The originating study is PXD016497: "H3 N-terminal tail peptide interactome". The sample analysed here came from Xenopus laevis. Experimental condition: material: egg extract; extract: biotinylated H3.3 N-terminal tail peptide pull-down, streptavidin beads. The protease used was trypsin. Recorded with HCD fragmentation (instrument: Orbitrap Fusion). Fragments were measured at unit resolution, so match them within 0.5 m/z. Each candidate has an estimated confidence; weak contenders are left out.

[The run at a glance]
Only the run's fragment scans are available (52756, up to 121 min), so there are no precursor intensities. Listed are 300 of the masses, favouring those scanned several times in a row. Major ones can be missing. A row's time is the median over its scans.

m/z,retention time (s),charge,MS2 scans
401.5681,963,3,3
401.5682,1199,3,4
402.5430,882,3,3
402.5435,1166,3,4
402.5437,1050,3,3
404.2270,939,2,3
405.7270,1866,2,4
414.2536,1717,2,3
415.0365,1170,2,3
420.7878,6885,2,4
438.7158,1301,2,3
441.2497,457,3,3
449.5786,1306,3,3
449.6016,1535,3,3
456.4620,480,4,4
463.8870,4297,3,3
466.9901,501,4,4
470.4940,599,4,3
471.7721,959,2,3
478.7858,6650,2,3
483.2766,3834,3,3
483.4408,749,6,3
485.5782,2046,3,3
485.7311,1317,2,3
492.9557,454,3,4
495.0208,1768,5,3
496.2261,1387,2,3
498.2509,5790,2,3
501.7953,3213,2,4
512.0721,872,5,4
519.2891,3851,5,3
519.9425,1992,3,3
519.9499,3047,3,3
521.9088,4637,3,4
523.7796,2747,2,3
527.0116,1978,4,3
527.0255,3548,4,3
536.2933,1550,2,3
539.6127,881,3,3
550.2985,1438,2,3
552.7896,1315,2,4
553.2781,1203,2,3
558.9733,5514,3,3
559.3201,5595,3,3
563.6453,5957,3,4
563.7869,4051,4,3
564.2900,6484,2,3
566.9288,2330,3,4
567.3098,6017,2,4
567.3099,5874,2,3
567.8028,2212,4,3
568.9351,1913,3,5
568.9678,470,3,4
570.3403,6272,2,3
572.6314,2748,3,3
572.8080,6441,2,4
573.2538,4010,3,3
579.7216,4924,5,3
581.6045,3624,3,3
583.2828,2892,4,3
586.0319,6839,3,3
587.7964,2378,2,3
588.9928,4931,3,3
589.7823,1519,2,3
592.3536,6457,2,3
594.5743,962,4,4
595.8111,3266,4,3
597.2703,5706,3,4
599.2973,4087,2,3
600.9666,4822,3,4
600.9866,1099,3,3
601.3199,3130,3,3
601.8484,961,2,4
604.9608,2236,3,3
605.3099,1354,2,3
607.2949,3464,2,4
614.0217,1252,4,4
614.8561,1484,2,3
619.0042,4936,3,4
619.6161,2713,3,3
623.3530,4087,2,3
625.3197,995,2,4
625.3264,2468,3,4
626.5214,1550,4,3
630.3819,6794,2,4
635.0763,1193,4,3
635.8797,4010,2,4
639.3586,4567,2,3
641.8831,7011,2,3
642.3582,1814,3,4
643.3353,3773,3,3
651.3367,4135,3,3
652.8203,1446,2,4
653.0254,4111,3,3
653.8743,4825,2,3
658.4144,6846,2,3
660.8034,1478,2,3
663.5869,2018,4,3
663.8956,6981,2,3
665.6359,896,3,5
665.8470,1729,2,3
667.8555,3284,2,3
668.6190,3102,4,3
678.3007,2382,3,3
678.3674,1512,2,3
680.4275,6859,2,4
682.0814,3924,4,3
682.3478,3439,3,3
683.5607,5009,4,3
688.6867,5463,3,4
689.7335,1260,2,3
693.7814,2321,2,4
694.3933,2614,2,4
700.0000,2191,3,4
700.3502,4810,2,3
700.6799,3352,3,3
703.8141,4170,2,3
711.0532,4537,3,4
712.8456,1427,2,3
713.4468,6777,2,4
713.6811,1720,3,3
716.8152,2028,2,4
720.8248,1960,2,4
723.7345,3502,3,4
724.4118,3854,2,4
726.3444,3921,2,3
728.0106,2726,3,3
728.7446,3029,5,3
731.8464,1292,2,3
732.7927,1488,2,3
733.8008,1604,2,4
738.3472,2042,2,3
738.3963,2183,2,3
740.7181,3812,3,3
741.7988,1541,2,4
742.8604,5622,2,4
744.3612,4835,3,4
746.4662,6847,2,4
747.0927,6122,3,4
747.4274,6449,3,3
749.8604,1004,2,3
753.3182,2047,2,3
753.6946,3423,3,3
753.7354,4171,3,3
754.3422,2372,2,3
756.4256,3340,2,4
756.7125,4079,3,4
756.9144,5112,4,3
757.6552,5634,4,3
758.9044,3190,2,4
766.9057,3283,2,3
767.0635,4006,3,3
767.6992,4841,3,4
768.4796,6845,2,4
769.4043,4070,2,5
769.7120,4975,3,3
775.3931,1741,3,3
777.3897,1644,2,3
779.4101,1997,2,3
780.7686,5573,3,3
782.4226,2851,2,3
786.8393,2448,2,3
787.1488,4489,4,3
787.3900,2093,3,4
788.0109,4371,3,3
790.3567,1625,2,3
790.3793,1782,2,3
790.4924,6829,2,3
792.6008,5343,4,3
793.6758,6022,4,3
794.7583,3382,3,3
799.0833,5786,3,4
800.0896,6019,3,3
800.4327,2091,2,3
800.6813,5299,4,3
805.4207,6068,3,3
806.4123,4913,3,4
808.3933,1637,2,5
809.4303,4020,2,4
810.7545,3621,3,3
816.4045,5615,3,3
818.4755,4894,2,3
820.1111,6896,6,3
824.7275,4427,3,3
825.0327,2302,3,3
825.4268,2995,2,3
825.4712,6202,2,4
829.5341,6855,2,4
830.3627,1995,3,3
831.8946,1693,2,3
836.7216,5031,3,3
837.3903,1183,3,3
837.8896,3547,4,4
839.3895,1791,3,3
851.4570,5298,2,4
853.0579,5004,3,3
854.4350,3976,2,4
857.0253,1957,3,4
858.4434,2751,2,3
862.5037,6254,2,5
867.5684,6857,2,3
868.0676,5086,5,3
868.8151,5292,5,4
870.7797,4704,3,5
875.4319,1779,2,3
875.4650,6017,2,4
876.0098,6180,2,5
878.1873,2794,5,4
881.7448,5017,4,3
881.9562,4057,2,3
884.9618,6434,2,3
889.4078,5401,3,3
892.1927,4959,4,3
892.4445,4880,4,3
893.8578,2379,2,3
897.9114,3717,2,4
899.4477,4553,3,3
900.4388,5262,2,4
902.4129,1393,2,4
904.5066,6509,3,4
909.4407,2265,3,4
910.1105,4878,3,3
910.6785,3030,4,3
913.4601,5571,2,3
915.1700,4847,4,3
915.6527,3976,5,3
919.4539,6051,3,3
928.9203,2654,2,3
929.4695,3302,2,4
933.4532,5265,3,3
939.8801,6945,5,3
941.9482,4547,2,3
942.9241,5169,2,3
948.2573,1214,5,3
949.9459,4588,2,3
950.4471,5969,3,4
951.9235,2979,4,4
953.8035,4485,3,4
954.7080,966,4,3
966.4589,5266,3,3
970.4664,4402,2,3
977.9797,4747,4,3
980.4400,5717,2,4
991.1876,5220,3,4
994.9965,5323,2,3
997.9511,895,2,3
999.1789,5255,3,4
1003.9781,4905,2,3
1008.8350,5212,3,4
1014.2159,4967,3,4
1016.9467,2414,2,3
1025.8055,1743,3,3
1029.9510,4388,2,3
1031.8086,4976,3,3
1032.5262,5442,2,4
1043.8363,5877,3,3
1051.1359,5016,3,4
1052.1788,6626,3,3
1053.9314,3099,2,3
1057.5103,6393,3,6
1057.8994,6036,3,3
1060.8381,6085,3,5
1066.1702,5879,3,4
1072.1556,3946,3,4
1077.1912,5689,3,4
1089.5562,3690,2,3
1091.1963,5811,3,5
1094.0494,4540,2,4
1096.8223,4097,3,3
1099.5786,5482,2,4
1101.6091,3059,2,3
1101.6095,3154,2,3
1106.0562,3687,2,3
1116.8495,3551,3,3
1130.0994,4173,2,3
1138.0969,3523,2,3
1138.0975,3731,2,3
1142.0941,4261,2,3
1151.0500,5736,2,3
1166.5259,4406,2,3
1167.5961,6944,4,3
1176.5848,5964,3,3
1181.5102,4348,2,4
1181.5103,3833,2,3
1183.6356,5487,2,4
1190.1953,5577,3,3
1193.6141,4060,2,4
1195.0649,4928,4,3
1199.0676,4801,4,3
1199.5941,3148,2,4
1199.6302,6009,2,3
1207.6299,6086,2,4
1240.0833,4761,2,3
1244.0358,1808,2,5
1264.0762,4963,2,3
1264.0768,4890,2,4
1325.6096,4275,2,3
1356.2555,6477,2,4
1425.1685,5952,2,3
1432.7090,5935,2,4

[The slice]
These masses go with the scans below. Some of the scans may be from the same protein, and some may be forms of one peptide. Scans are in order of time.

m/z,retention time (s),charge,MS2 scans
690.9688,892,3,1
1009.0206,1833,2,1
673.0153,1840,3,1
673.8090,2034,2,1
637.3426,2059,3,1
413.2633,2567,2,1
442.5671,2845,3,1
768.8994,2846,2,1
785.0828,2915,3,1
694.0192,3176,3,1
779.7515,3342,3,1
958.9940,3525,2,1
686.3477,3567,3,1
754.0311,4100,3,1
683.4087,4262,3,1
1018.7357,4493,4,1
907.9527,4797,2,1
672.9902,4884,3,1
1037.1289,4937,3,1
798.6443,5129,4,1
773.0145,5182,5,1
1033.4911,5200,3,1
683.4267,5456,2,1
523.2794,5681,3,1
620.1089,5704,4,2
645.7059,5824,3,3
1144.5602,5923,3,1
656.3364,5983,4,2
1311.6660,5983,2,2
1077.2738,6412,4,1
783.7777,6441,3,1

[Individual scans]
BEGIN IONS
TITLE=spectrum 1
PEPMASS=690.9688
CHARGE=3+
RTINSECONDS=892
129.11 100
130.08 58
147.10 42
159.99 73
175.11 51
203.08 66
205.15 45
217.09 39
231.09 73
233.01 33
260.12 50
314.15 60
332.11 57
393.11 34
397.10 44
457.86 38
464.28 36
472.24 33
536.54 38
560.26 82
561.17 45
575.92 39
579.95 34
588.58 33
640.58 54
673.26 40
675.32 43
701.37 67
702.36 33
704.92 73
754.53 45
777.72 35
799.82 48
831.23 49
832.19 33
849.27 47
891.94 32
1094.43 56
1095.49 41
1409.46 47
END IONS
Call: MTTETVSEDDNFGTAHSTK
Match probability: 90%
Annotation: 129.11 y1-H2O+; 147.10 y1+; 205.15 a2+; 233.01 b2+; 472.24 y4+; 701.37 y7+; 702.36 y7+ iso1; 704.92 y13++; 754.53 y14++

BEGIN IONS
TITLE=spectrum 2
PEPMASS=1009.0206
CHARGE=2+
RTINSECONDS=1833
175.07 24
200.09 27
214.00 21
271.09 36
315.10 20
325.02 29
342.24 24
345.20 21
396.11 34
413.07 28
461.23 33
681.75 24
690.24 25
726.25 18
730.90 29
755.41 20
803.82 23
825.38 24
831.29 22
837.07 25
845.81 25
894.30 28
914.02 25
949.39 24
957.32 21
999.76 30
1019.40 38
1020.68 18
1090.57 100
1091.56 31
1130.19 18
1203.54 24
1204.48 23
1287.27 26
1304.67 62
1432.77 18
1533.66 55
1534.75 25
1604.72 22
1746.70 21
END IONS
Call: QAAAAATQTIAASQNASLSNK
Match probability: 99%
Annotation: 200.09 b2+; 271.09 b3+; 325.02 b4-NH3+; 342.24 b4+; 396.11 b5-NH3+; 413.07 b5+; 461.23 y4+; 999.76 p-H2O++; 1019.40 y10+; 1090.57 y11+; 1091.56 y11+ iso1; 1203.54 y12+; 1204.48 y12+ iso1; 1304.67 y13+; 1432.77 y14+; 1533.66 y15+; 1534.75 y15+ iso1; 1604.72 y16+; 1746.70 y18+

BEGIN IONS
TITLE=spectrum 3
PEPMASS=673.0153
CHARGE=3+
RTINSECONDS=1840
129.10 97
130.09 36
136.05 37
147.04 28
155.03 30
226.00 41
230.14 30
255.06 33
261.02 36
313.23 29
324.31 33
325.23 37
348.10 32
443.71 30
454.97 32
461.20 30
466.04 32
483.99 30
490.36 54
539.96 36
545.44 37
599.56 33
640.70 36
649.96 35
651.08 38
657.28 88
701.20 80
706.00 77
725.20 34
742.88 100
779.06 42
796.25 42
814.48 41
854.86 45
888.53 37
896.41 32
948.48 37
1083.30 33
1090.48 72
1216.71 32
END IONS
Call: QAAAAATQTIAASQNASLSNK
Match probability: 90%
Annotation: 129.10 y1-H2O+; 147.04 y1+; 261.02 y2+; 348.10 y3+; 461.20 y4+; 779.06 b17++; 814.48 b9+; 948.48 y9+; 1090.48 y11+

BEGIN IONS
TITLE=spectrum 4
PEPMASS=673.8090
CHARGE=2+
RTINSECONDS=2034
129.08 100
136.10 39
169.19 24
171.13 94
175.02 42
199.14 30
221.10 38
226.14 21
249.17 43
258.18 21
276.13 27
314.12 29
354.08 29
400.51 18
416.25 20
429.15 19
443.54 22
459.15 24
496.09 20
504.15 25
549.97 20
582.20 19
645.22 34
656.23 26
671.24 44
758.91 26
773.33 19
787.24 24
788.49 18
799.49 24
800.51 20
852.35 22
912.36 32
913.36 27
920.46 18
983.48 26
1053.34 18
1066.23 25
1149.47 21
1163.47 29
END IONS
Call: VVDLM[Oxidation]AHMASQE
Match probability: 95%
Annotation: 171.13 a2+; 199.14 b2+; 276.13 y2+; 314.12 b3+; 645.22 b6+; 773.33 y7+; 920.46 y8+

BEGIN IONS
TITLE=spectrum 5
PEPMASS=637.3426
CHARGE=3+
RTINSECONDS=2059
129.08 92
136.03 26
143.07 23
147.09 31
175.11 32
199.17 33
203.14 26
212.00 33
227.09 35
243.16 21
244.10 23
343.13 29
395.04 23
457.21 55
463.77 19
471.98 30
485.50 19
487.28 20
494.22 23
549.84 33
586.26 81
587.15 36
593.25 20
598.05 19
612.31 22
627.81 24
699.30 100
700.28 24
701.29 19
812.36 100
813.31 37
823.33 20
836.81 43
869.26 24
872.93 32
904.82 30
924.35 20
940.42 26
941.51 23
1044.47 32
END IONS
Call: KKEPEPNFQLLENPAR
Match probability: 99%
Annotation: 129.08 b2++; 175.11 y1+; 343.13 y3+; 457.21 y4+; 485.50 b12+++ or b8++; 549.84 b9++; 586.26 y5+; 587.15 y5+ iso1; 612.31 b5+; 699.30 y6+; 700.28 y6+ iso1; 812.36 y7+; 813.31 y7+ iso1; 823.33 b7+; 940.42 y8+

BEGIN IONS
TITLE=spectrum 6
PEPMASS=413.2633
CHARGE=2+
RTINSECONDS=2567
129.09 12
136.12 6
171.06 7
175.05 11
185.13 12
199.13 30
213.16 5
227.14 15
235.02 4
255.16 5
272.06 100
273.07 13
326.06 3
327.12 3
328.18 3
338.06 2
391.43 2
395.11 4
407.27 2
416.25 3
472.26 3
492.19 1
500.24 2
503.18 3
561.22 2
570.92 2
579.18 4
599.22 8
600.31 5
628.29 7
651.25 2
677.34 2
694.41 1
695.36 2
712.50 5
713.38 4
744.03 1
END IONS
Call: LLVIDPR
Match probability: 98%
Annotation: 175.05 y1+; 199.13 a2+; 227.14 b2+; 255.16 y2-NH3+; 272.06 y2+; 326.06 b3+; 599.22 y5+; 651.25 b6+; 695.36 y6-NH3+; 712.50 y6+

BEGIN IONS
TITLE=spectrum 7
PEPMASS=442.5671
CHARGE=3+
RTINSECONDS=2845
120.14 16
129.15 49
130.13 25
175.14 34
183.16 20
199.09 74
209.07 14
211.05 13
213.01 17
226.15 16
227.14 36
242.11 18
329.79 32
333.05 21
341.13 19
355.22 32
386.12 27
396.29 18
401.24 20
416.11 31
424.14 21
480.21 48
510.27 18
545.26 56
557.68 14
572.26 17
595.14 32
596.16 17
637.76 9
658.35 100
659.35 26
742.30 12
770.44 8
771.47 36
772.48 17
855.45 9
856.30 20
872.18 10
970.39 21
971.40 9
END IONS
Call: no confident match

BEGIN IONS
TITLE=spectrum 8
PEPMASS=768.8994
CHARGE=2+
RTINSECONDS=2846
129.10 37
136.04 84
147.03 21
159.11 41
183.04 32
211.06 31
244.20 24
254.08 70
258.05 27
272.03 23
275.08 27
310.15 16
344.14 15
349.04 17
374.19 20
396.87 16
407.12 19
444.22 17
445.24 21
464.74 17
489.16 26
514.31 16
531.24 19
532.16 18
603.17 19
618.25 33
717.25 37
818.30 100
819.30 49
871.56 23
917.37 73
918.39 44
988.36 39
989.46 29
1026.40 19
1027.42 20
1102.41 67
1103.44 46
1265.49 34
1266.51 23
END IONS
Call: ASLYNAVTVEDVQK
Match probability: 99%
Annotation: 136.04 Imm-Y; 147.03 y1+; 159.11 b2+; 244.20 a3+; 254.08 b3-H2O+; 258.05 y2-NH3+; 272.03 b3+; 275.08 y2+; 374.19 y3+; 407.12 a4+; 489.16 y4+; 531.24 b5-H2O+; 603.17 b6-NH3+; 618.25 y5+; 717.25 y6+; 818.30 y7+; 819.30 y7+ iso1; 917.37 y8+; 918.39 y8+ iso1; 988.36 y9+; 989.46 y9+ iso1; 1102.41 y10+; 1103.44 y10+ iso1; 1265.49 y11+; 1266.51 y11+ iso1

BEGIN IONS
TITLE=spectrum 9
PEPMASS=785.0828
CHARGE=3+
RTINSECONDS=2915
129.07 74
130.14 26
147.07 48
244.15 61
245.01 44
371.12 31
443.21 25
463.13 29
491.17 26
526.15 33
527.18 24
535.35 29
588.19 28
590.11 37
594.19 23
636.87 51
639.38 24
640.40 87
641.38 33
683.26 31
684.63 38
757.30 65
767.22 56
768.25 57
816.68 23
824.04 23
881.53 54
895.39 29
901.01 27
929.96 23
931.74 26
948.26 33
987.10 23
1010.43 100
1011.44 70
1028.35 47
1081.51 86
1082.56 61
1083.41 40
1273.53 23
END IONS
Call: RVIISAPSADAPM[Oxidation]FVVGVNHEK
Match probability: 99%
Annotation: 129.07 a1+ or y1-H2O+; 147.07 y1+; 588.19 y10++; 590.11 b12++; 636.87 y11++; 640.40 b6+; 641.38 b6+ iso1; 683.26 y6+; 881.53 y8+; 895.39 b9+; 1010.43 b10+; 1011.44 b10+ iso1; 1028.35 y9+; 1081.51 b11+; 1082.56 b11+ iso1

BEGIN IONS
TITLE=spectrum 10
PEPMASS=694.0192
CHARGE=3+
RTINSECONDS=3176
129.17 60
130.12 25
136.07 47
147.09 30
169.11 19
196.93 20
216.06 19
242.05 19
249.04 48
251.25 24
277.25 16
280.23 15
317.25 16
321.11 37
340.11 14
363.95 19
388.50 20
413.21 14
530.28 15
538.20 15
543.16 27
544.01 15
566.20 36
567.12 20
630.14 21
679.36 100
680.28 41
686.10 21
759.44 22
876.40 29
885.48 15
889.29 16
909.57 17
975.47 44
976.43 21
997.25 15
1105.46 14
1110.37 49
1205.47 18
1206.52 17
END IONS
Call: HLISDIPVTESEESPELGK
Match probability: 99%
Annotation: 129.17 y1-H2O+; 147.09 y1+; 251.25 b2+; 317.25 y3+; 340.11 b6++; 363.95 b3+; 538.20 a5+; 543.16 y5+; 566.20 b5+; 630.14 y6+; 679.36 b6+; 680.28 b6+ iso1; 759.44 y7+; 975.47 y9+; 1105.46 b10+; 1205.47 y11+; 1206.52 y11+ iso1

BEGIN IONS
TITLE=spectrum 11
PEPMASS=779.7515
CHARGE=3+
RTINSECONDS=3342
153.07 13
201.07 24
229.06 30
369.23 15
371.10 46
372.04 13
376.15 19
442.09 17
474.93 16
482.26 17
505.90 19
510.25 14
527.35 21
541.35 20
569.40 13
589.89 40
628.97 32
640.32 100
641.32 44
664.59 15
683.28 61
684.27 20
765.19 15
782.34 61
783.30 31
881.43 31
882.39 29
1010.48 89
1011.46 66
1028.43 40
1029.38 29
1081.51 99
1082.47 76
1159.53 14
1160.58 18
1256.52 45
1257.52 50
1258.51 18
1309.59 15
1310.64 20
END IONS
Relative to scan 9, the neutral mass is about 15.99 Da lighter. Shared peaks include scan 9's b6+, b10+, b11+, b12++, y6+, y8+ and y9+. Shifted by that mass, divided by the ion's charge: scan 9's y11++ to 628.97.
Call: RVIISAPSADAPMFVVGVNHEK
Match probability: 99%
Annotation: 369.23 b3+; 482.26 b4+; 505.90 b10++; 510.25 y4-NH3+; 527.35 y4+; 541.35 b11++ or a5+; 569.40 b5+; 589.89 b12++; 628.97 y11++; 640.32 b6+; 641.32 b6+ iso1; 664.59 y12++; 683.28 y6+; 684.27 y6+ iso1; 782.34 y7+; 783.30 y7+ iso1; 881.43 y8+; 1010.48 b10+; 1011.46 b10+ iso1; 1028.43 y9+; 1029.38 y9+ iso1; 1081.51 b11+; 1082.47 b11+ iso1; 1159.53 y10+; 1160.58 b12-H2O+; 1256.52 y11+; 1309.59 b13+

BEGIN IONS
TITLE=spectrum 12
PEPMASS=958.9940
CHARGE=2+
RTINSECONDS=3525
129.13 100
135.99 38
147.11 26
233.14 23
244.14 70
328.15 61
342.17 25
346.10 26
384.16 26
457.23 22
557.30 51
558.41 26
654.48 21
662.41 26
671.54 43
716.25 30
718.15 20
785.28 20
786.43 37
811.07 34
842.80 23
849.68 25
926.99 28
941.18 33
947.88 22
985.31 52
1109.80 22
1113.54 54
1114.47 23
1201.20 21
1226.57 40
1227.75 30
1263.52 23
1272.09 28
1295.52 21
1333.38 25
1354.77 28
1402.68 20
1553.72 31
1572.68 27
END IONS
Call: KIAAQADSAEQIDETILT
Match probability: 90%
Annotation: 233.14 y2+; 328.15 y3-H2O+; 346.10 y3+; 384.16 b4+; 557.30 b11++; 671.54 b13++; 785.28 b8+; 786.43 b15++ or y7-H2O+; 842.80 b16++; 985.31 b10+; 1113.54 b11+; 1114.47 b11+ iso1; 1226.57 b12+; 1227.75 b12+ iso1; 1553.72 b15-H2O+

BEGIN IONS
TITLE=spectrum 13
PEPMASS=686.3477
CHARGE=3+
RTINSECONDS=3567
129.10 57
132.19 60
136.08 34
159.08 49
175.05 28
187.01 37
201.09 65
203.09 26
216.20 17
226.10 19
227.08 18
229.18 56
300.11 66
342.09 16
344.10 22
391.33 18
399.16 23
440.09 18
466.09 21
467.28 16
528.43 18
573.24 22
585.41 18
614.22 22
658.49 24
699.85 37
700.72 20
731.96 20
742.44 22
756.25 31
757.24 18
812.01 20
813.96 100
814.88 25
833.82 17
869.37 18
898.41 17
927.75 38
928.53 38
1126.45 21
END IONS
Call: VEAVKSPVDKDDDIDIDAI
Match probability: 99%
Annotation: 132.19 y1+; 201.09 a2+; 203.09 y2+; 229.18 b2+; 300.11 b3+; 399.16 b4+; 614.22 b6+; 699.85 b13++; 756.25 b14++; 813.96 b15++; 927.75 b17++

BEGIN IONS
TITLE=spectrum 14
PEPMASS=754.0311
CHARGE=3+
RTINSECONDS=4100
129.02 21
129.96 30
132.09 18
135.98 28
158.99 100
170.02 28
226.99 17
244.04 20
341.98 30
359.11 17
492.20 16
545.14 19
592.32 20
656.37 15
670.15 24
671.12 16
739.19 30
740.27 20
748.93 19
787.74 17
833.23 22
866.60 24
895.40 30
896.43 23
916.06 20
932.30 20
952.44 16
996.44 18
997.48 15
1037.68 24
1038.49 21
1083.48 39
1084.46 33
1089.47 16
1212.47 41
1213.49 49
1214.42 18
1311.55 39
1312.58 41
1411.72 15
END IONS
Call: WGDAGAEYVVESTGVFTTKDK
Match probability: 99%
Annotation: 129.02 y1-H2O+; 129.96 y1-NH3+; 135.98 Imm-Y; 158.99 Imm-W; 359.11 b3+; 592.32 y5+; 656.37 y12++; 739.19 y6+; 787.74 y14++; 895.40 y8+; 916.06 y17++; 996.44 y9+; 1037.68 y20++; 1083.48 y10+; 1084.46 y10+ iso1; 1212.47 y11+; 1311.55 y12+; 1312.58 y12+ iso1

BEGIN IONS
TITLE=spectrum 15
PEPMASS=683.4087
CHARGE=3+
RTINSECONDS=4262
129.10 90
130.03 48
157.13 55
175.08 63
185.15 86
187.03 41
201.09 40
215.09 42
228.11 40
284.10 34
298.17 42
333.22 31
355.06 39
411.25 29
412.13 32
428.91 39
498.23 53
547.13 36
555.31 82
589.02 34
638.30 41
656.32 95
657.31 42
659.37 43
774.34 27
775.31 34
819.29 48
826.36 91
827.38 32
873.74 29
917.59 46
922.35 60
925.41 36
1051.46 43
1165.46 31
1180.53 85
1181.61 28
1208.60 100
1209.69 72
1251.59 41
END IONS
Call: LTSPEALKPSVVGITGPLIR
Match probability: 99%
Annotation: 157.13 y1-H2O+; 175.08 y1+; 187.03 a2+; 201.09 y3++; 215.09 b2+; 284.10 b3-H2O+; 498.23 y4+; 555.31 y5+; 656.32 y6+; 657.31 y6+ iso1; 826.36 y8+; 827.38 y8+ iso1; 873.74 y17++; 917.59 y18++; 925.41 y9+; 1208.60 y12+; 1209.69 y12+ iso1

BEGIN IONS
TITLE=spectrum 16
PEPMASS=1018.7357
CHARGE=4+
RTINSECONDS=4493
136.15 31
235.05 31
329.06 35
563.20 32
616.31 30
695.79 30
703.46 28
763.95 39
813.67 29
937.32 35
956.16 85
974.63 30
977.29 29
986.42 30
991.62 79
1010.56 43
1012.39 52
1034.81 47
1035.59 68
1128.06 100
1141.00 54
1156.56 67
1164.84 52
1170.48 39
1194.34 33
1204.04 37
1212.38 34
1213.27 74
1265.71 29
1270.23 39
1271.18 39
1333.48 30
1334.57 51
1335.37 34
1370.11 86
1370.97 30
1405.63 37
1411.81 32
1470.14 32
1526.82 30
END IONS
Call: SFQEAQSELNQAAEDLNQSAGEVVHASRGQSGELAAASGK
Match probability: 90%
Annotation: 235.05 b2+; 563.20 b5+; 616.31 y13++; 695.79 y15++; 763.95 y16++; 813.67 y17++; 956.16 y20++; 974.63 y30-NH3+++ or y30-H2O+++; 991.62 y21++; 1034.81 y22++; 1128.06 y34+++; 1156.56 y24++; 1194.34 y36+++; 1212.38 y25++; 1270.23 y26++; 1334.57 y27++; 1370.11 y28++; 1405.63 y29++; 1470.14 y30++; 1526.82 y16+ or y31++

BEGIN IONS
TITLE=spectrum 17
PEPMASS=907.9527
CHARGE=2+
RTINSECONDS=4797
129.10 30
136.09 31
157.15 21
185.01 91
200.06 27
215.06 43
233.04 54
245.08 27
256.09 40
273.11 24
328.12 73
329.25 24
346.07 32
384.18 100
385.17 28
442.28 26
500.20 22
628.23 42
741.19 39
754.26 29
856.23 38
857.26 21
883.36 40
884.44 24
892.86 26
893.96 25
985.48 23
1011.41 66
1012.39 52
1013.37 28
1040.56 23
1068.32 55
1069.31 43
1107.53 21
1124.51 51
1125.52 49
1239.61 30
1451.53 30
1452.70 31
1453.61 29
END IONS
Call: IAAQPDSAEQIDETILT
Match probability: 99%
Annotation: 157.15 a2+; 185.01 b2+; 233.04 y2+; 256.09 b3+; 328.12 y3-H2O+; 346.07 y3+; 384.18 b4+; 385.17 b4+ iso1; 754.26 b8+; 883.36 b9+; 884.44 b9+ iso1; 1011.41 b10+; 1012.39 b10+ iso1; 1107.53 b11-NH3+; 1124.51 b11+; 1239.61 b12+; 1451.53 b14-H2O+

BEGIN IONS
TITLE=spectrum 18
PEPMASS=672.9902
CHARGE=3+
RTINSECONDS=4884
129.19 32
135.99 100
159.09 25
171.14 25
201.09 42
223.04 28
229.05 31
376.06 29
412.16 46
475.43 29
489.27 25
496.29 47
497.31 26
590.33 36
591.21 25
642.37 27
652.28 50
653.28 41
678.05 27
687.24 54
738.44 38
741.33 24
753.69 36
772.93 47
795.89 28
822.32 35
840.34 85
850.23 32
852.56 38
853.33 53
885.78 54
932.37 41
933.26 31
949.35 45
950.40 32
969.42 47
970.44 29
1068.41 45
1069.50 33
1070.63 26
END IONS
Against scan 14, the neutral mass is about 243.12 Da lighter. Shifted by that mass: scan 14's y6+ to 496.29 (y4+ here), y8+ to 652.28 (y6+ here), y10+ to 840.34 (y8+ here), y11+ to 969.42 (y9+ here), y12+ to 1068.41 (y10+ here).
Call: WGDAGAEYVVESTGVFTTK
Match probability: 90%
Annotation: 135.99 Imm-Y; 159.09 Imm-W; 475.43 b9++; 496.29 y4+; 652.28 y6+; 687.24 b7+; 840.34 y8+; 850.23 b8+; 885.78 b17++; 949.35 b9+; 950.40 b9+ iso1; 969.42 y9+; 970.44 y9+ iso1; 1068.41 y10+; 1069.50 y10+ iso1

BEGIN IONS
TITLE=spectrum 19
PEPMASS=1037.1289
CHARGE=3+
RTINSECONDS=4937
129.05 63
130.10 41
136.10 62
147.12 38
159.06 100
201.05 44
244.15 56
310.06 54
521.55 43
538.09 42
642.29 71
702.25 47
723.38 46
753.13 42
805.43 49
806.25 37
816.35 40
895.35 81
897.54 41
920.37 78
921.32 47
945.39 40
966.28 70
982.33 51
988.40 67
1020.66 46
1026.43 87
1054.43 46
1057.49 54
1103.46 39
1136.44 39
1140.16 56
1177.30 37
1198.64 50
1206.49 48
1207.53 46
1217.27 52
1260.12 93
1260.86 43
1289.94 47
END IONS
Call: WRDLAYDQASWEAEESDIQDYDIYK
Match probability: 90%
Annotation: 129.05 y1-H2O+; 136.10 Imm-Y; 147.12 y1+; 159.06 Imm-W; 310.06 y2+; 642.29 b5+; 805.43 b6+; 816.35 y6+; 920.37 b7+; 921.32 b7+ iso1; 1057.49 y8+; 1206.49 b10+; 1207.53 b10+ iso1

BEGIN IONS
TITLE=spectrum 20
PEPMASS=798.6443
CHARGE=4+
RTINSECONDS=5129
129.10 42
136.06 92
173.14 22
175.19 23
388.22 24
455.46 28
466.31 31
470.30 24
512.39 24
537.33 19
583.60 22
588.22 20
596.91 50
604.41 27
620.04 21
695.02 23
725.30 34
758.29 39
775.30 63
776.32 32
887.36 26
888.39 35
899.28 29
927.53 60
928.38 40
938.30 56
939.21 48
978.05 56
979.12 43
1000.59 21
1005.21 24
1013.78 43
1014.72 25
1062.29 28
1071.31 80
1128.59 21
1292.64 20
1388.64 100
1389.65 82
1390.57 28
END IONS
Call: YDRQPDYLDATGGTLHPYQLEGLNWLR
Match probability: 99%
Annotation: 136.06 Imm-Y; 175.19 y1+; 388.22 b6++; 583.60 b9++; 588.22 y4+; 695.02 y11++; 758.29 y6+; 775.30 b6+; 776.32 b6+ iso1; 887.36 y7+; 899.28 y15++; 927.53 y16++; 938.30 b7+; 978.05 y17++; 1000.59 y8+; 1013.78 y18++; 1071.31 y19++; 1128.59 y9+; 1388.64 y11+; 1389.65 y11+ iso1

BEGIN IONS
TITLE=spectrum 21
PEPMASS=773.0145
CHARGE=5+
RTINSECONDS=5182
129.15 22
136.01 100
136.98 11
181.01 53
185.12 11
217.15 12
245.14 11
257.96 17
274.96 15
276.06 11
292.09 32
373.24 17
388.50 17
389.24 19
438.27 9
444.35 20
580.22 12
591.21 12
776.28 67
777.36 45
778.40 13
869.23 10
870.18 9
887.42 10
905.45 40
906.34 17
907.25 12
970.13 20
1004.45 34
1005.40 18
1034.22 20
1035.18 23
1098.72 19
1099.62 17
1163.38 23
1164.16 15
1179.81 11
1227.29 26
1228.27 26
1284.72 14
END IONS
Call: YQPFKPLSIGGIIILRDTSEEEEQLVEPVAAHGPK
Match probability: 90%
Annotation: 129.15 y1-H2O+; 136.01 Imm-Y; 274.96 b2-NH3+; 292.09 b2+; 389.24 b3+; 438.27 y4+; 580.22 y6+; 776.28 y8+; 887.42 y9-H2O+; 905.45 y9+; 906.34 y9+ iso1; 1004.45 y10+; 1005.40 y10+ iso1; 1034.22 y29+++; 1179.81 b21++; 1284.72 b12-NH3+

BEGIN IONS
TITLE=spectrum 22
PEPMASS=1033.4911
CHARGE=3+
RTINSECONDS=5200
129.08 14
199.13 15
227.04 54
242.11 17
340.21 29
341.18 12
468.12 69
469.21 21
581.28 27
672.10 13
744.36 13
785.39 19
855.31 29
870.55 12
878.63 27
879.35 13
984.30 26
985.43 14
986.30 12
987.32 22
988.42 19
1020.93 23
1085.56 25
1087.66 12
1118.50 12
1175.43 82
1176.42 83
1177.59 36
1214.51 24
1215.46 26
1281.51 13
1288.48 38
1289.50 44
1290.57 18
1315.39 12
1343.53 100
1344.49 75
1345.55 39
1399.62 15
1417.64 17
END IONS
Call: LLDRNQDETEEPELQLGMNEYLSSFK
Match probability: 99%
Annotation: 129.08 y1-H2O+; 199.13 a2+; 227.04 b2+; 468.12 y4+; 469.21 y4+ iso1; 581.28 y5+; 672.10 b11++; 744.36 y6+; 785.39 b13++; 855.31 b7+; 878.63 y15++; 984.30 b8+; 985.43 b8+ iso1; 987.32 y8+; 1085.56 b9+; 1118.50 y9+; 1175.43 y10+; 1214.51 b10+; 1288.48 y11+; 1343.53 b11+; 1344.49 b11+ iso1; 1399.62 y12-NH3+

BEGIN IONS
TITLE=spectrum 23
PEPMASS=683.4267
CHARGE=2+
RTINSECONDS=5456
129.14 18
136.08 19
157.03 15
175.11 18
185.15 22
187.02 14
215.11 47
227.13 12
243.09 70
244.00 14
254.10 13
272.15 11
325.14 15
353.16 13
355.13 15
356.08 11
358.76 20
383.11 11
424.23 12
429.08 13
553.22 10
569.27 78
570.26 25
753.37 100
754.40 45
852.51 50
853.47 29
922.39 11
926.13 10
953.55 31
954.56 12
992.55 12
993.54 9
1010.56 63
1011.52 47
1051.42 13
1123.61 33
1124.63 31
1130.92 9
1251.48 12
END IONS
Call: LELGTVALPAIIR
Match probability: 99%
Annotation: 157.03 y1-H2O+; 175.11 y1+; 215.11 a2+; 243.09 b2+; 569.27 y5+; 570.26 y5+ iso1; 753.37 y7+; 754.40 y7+ iso1; 852.51 y8+; 853.47 y8+ iso1; 953.55 y9+; 954.56 y9+ iso1; 992.55 y10-H2O+; 1010.56 y10+; 1011.52 y10+ iso1; 1123.61 y11+

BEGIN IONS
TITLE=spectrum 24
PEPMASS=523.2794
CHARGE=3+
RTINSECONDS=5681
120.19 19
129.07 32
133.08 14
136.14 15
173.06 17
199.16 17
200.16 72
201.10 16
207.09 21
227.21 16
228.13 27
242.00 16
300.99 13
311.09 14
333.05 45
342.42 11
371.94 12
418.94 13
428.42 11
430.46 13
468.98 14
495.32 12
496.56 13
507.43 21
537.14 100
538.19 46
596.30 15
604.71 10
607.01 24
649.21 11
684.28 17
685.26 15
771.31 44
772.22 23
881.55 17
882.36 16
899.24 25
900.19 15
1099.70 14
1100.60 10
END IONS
Call: NLLQSLQSFGFGTR
Match probability: 95%
Annotation: 120.19 Imm-F; 200.16 a2+; 228.13 b2+; 333.05 y3+; 537.14 y5+; 538.19 y5+ iso1; 684.28 y6+; 771.31 y7+; 772.22 y7+ iso1; 899.24 y8+; 900.19 y8+ iso1

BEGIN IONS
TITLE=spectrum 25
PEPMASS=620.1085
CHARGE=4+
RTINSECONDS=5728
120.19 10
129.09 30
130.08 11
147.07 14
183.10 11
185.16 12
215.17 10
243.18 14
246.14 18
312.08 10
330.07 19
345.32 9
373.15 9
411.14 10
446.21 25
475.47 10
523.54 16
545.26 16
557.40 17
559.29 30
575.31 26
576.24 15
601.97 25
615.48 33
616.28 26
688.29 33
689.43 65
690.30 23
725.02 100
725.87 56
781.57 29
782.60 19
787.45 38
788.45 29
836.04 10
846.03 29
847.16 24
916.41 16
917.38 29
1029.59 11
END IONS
Call: KINDKNPHVAIFALEVLESIVK
Match probability: 99%
Annotation: 129.09 y1-H2O+; 147.07 y1+; 246.14 y2+; 411.14 b11+++; 446.21 y4+; 559.29 b10++; 575.31 y5+; 688.29 y6+; 689.43 b12++; 725.02 b13++; 781.57 b14++; 787.45 y7+; 846.03 b15++; 916.41 y8+; 1029.59 y9+

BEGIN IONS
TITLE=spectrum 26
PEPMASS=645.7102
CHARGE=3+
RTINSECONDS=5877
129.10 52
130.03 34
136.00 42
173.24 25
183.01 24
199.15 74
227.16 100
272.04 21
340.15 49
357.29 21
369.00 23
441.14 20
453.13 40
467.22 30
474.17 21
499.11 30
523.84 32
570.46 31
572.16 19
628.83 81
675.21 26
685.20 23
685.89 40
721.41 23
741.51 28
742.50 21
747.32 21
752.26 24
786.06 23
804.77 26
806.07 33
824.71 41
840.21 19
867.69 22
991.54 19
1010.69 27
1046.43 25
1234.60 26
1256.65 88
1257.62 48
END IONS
Call: ILPEIIPILEEGLRSDK
Match probability: 99%
Annotation: 129.10 y1-H2O+; 199.15 a2+; 227.16 b2+; 453.13 b4+; 467.22 y8++; 523.84 y9++; 570.46 y15+++; 628.83 y11++; 675.21 y6+; 685.20 y12++; 1046.43 y9+; 1256.65 y11+; 1257.62 y11+ iso1

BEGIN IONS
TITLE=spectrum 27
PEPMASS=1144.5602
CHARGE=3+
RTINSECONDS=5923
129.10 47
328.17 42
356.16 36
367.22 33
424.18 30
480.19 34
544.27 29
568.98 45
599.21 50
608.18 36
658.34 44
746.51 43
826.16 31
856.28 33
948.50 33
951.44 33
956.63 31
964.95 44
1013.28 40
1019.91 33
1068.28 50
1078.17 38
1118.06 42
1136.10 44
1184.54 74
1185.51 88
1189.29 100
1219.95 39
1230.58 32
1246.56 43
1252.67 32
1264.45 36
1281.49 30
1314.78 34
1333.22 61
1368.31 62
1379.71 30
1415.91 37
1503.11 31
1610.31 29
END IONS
Call: AGGLGINLATADTVVIYDSDWNPHNDIQAFSR picked at isotope +1
Match probability: 85%
Annotation: 129.10 b2+; 356.16 b5+; 480.19 y4+; 544.27 y9++; 608.18 y5+; 964.95 b20-H2O++; 1184.54 y10+; 1189.29 y20++; 1246.56 y21++; 1281.49 y11-NH3+; 1368.31 y24++

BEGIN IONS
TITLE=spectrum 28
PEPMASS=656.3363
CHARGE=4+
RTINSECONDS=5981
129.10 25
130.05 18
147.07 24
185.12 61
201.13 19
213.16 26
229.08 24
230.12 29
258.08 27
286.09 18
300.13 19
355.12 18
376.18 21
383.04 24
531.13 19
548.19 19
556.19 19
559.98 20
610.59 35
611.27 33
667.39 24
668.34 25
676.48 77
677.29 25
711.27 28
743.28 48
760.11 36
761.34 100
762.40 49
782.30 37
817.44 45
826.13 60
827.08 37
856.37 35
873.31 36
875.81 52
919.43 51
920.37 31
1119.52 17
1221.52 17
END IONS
Call: VINDNFGIVEGLMTTVHAYTATQK
Match probability: 99%
Annotation: 129.10 y1-H2O+ or y2-H2O++; 147.07 y1+; 185.12 a2+; 213.16 b2+; 258.08 y2-NH3+; 376.18 y3+; 531.13 y5-NH3+; 548.19 y5+; 556.19 b5+; 611.27 y11++; 667.39 y12-H2O++; 676.48 y12++; 711.27 y6+; 743.28 b14-H2O++ or b7-NH3+; 761.34 y14++; 782.30 y7+; 826.13 y15++; 856.37 b8-NH3+; 873.31 b8+; 875.81 y16++; 919.43 y8+; 920.37 y8+ iso1; 1119.52 y10+

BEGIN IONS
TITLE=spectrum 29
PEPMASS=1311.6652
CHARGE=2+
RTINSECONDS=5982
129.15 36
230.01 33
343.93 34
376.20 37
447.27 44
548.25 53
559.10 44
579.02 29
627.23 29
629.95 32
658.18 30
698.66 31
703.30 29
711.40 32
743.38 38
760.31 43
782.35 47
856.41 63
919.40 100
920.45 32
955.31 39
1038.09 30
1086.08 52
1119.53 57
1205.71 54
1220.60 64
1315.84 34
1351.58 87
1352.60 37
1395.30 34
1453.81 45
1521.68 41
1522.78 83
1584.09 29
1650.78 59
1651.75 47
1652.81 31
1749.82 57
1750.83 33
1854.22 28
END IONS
The same neutral mass as scan 28, in a different charge state and at about the same time. Recurring here: that scan's y3+, y5+, y6+, y7+, y8+ and y10+.
Call: VINDNFGIVEGLMTTVHAYTATQK
Match probability: 99%
Annotation: 129.15 y1-H2O+; 376.20 y3+; 447.27 y4+; 548.25 y5+; 703.30 b6+; 711.40 y6+; 743.38 b7-NH3+; 760.31 b7+; 782.35 y7+; 856.41 b8-NH3+; 919.40 y8+; 920.45 y8+ iso1; 1038.09 b19++; 1119.53 y10+; 1205.71 y22++; 1220.60 y11+; 1351.58 y12+; 1352.60 y12+ iso1; 1521.68 y14+; 1650.78 y15+; 1651.75 y15+ iso1; 1749.82 y16+; 1750.83 y16+ iso1

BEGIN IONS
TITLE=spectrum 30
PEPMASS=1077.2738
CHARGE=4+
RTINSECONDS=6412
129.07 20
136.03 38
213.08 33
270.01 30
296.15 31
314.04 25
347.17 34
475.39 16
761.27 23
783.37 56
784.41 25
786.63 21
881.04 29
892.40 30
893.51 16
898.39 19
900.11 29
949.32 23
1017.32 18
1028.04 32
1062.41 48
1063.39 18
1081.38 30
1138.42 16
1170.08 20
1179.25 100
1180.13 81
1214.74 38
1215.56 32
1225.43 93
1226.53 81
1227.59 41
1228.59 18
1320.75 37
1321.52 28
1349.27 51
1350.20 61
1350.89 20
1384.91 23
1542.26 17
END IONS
Call: KSDLFQDDLYPDTAGPDAPVEAEDWFDGKNADPILISLK
Match probability: 90%
Annotation: 129.07 y1-H2O+; 136.03 Imm-Y; 296.15 b5++; 314.04 b3-NH3+; 347.17 y3+; 475.39 b8++; 783.37 y7+; 784.41 y7+ iso1; 786.63 y21+++; 881.04 y24+++; 898.39 y8+; 900.11 y25+++; 949.32 b8+; 1028.04 y29+++; 1062.41 b9+; 1063.39 b9+ iso1; 1081.38 y19++; 1138.42 b21++; 1170.08 y21-H2O++; 1179.25 y21++; 1214.74 y22++; 1225.43 b10+; 1226.53 b10+ iso1; 1320.75 y24++; 1349.27 y25++; 1384.91 y26++

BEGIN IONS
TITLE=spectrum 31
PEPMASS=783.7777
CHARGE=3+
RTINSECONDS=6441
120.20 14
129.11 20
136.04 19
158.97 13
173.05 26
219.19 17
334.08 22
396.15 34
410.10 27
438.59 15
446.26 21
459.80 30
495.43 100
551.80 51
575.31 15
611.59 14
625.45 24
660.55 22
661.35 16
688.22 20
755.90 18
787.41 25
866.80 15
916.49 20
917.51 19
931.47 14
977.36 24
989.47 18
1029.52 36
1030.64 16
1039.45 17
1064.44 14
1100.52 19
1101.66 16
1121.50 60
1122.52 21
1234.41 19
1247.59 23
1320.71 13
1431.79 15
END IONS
Compared with scan 25, the neutral mass is about 128.09 Da lighter. Recurring here: scan 25's y4+, y5+, y6+, y7+, y8+ and y9+. Moved by the same mass, divided by the ion's charge: scan 25's b10++ to 495.43 (b9++ here), b12++ to 625.45 (b11++ here).
Call: INDKNPHVAIFALEVLESIVK
Match probability: 99%
Annotation: 129.11 y1-H2O+; 410.10 b7++; 446.26 y4+; 459.80 b8++; 495.43 b9++; 551.80 b10++; 575.31 y5+; 625.45 b11++; 688.22 y6+; 787.41 y7+; 916.49 y8+; 931.47 y17-NH3++ or y17-H2O++; 989.47 b9+; 1029.52 y9+; 1030.64 y9+ iso1; 1100.52 y10+; 1101.66 y10+ iso1; 1247.59 y11+; 1320.71 b12+; 1431.79 y13+

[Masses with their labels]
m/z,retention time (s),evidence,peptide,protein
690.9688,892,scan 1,MTTETVSEDDNFGTAHSTK,a variant or close relative of gcn1.L
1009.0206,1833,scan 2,QAAAAATQTIAASQNASLSNK,Talin-2 isoform X1 (A0A8J1MTH5)
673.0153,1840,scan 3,QAAAAATQTIAASQNASLSNK,Talin-2 isoform X1 (A0A8J1MTH5)
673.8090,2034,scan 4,VVDLM[Oxidation]AHMASQE,gapdh.L
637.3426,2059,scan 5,KKEPEPNFQLLENPAR,psmd1.L
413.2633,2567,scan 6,LLVIDPR,coro1c.S
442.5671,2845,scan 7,no label,-
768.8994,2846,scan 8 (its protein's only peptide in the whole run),ASLYNAVTVEDVQK,psat1.L (rests on one peptide)
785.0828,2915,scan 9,RVIISAPSADAPM[Oxidation]FVVGVNHEK,gapdh.L
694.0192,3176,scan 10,HLISDIPVTESEESPELGK,gcn1.L
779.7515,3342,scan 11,RVIISAPSADAPMFVVGVNHEK,gapdh.L
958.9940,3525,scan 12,KIAAQADSAEQIDETILT,a variant or close relative of gcn1.L
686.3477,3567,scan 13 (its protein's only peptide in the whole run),VEAVKSPVDKDDDIDIDAI,eif5.S (rests on one peptide)
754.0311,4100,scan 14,WGDAGAEYVVESTGVFTTKDK,gapdh.L
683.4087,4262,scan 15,LTSPEALKPSVVGITGPLIR,gcn1.L
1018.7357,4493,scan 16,SFQEAQSELNQAAEDLNQSAGEVVHASRGQSGELAAASGK,Talin-2 isoform X1 (A0A8J1MTH5)
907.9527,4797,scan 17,IAAQPDSAEQIDETILT,gcn1.L
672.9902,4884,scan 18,WGDAGAEYVVESTGVFTTK,gapdh.L
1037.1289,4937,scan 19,WRDLAYDQASWEAEESDIQDYDIYK,chd4.L
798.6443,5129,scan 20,YDRQPDYLDATGGTLHPYQLEGLNWLR,chd4.L
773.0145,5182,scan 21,YQPFKPLSIGGIIILRDTSEEEEQLVEPVAAHGPK,a variant or close relative of psmd1.L
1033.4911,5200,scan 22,LLDRNQDETEEPELQLGMNEYLSSFK,chd4.L
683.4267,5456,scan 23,LELGTVALPAIIR,a variant or close relative of Talin-2 isoform X1 (A0A8J1MTH5)
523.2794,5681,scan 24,NLLQSLQSFGFGTR,gcn1.L
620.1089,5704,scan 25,KINDKNPHVAIFALEVLESIVK,hgs.L
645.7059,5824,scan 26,ILPEIIPILEEGLRSDK,gcn1.L
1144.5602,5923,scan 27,AGGLGINLATADTVVIYDSDWNPHNDIQAFSR picked at isotope +1,chd4.L
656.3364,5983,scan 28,VINDNFGIVEGLMTTVHAYTATQK,gapdh.L
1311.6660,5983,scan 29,VINDNFGIVEGLMTTVHAYTATQK,gapdh.L
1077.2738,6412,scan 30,KSDLFQDDLYPDTAGPDAPVEAEDWFDGKNADPILISLK,a variant or close relative of coro1c.S
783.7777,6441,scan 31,INDKNPHVAIFALEVLESIVK,hgs.L

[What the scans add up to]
- Scans 1, 10, 12, 15, 17, 24 and 26: 7 peptides of EIF-2-alpha kinase activator GCN1 (gcn1.L, A0A1L8I066) or of its close relatives.
- Scans 2, 3, 16 and 23: 3 peptides of Talin-2 isoform X1 (LOC108712994, A0A8J1MTH5) or of its close relatives.
- Scans 4, 9, 11, 14, 18, 28 and 29: 5 peptides of Glyceraldehyde-3-phosphate dehydrogenase (gapdh.L, Q8AY70). These scans cover residues 85-105, 116-137, 161-184 and 322-333 of its 333 residues.
- Scans 5 and 21: 2 peptides of 26S proteasome non-ATPase regulatory subunit 1 (psmd1.L, Q4V874) or of its close relatives.
- Scans 6 and 30: 2 peptides of Coronin (coro1c.S, Q9PWG8) or of its close relatives.
- Scans 19, 20, 22 and 27: 4 peptides of Chromodomain helicase DNA binding protein 4 L homeolog isoform X1 (chd4.L, A0A8J0T5U5). These scans cover residues 635-659, 703-729, 1119-1150 and 1247-1272 of its 1894 residues.
- Scans 25 and 31: 2 peptides of Hepatocyte growth factor-regulated tyrosine kinase substrate (hgs.L, Q7ZX24). These scans cover residues 52-73 of its 751 residues.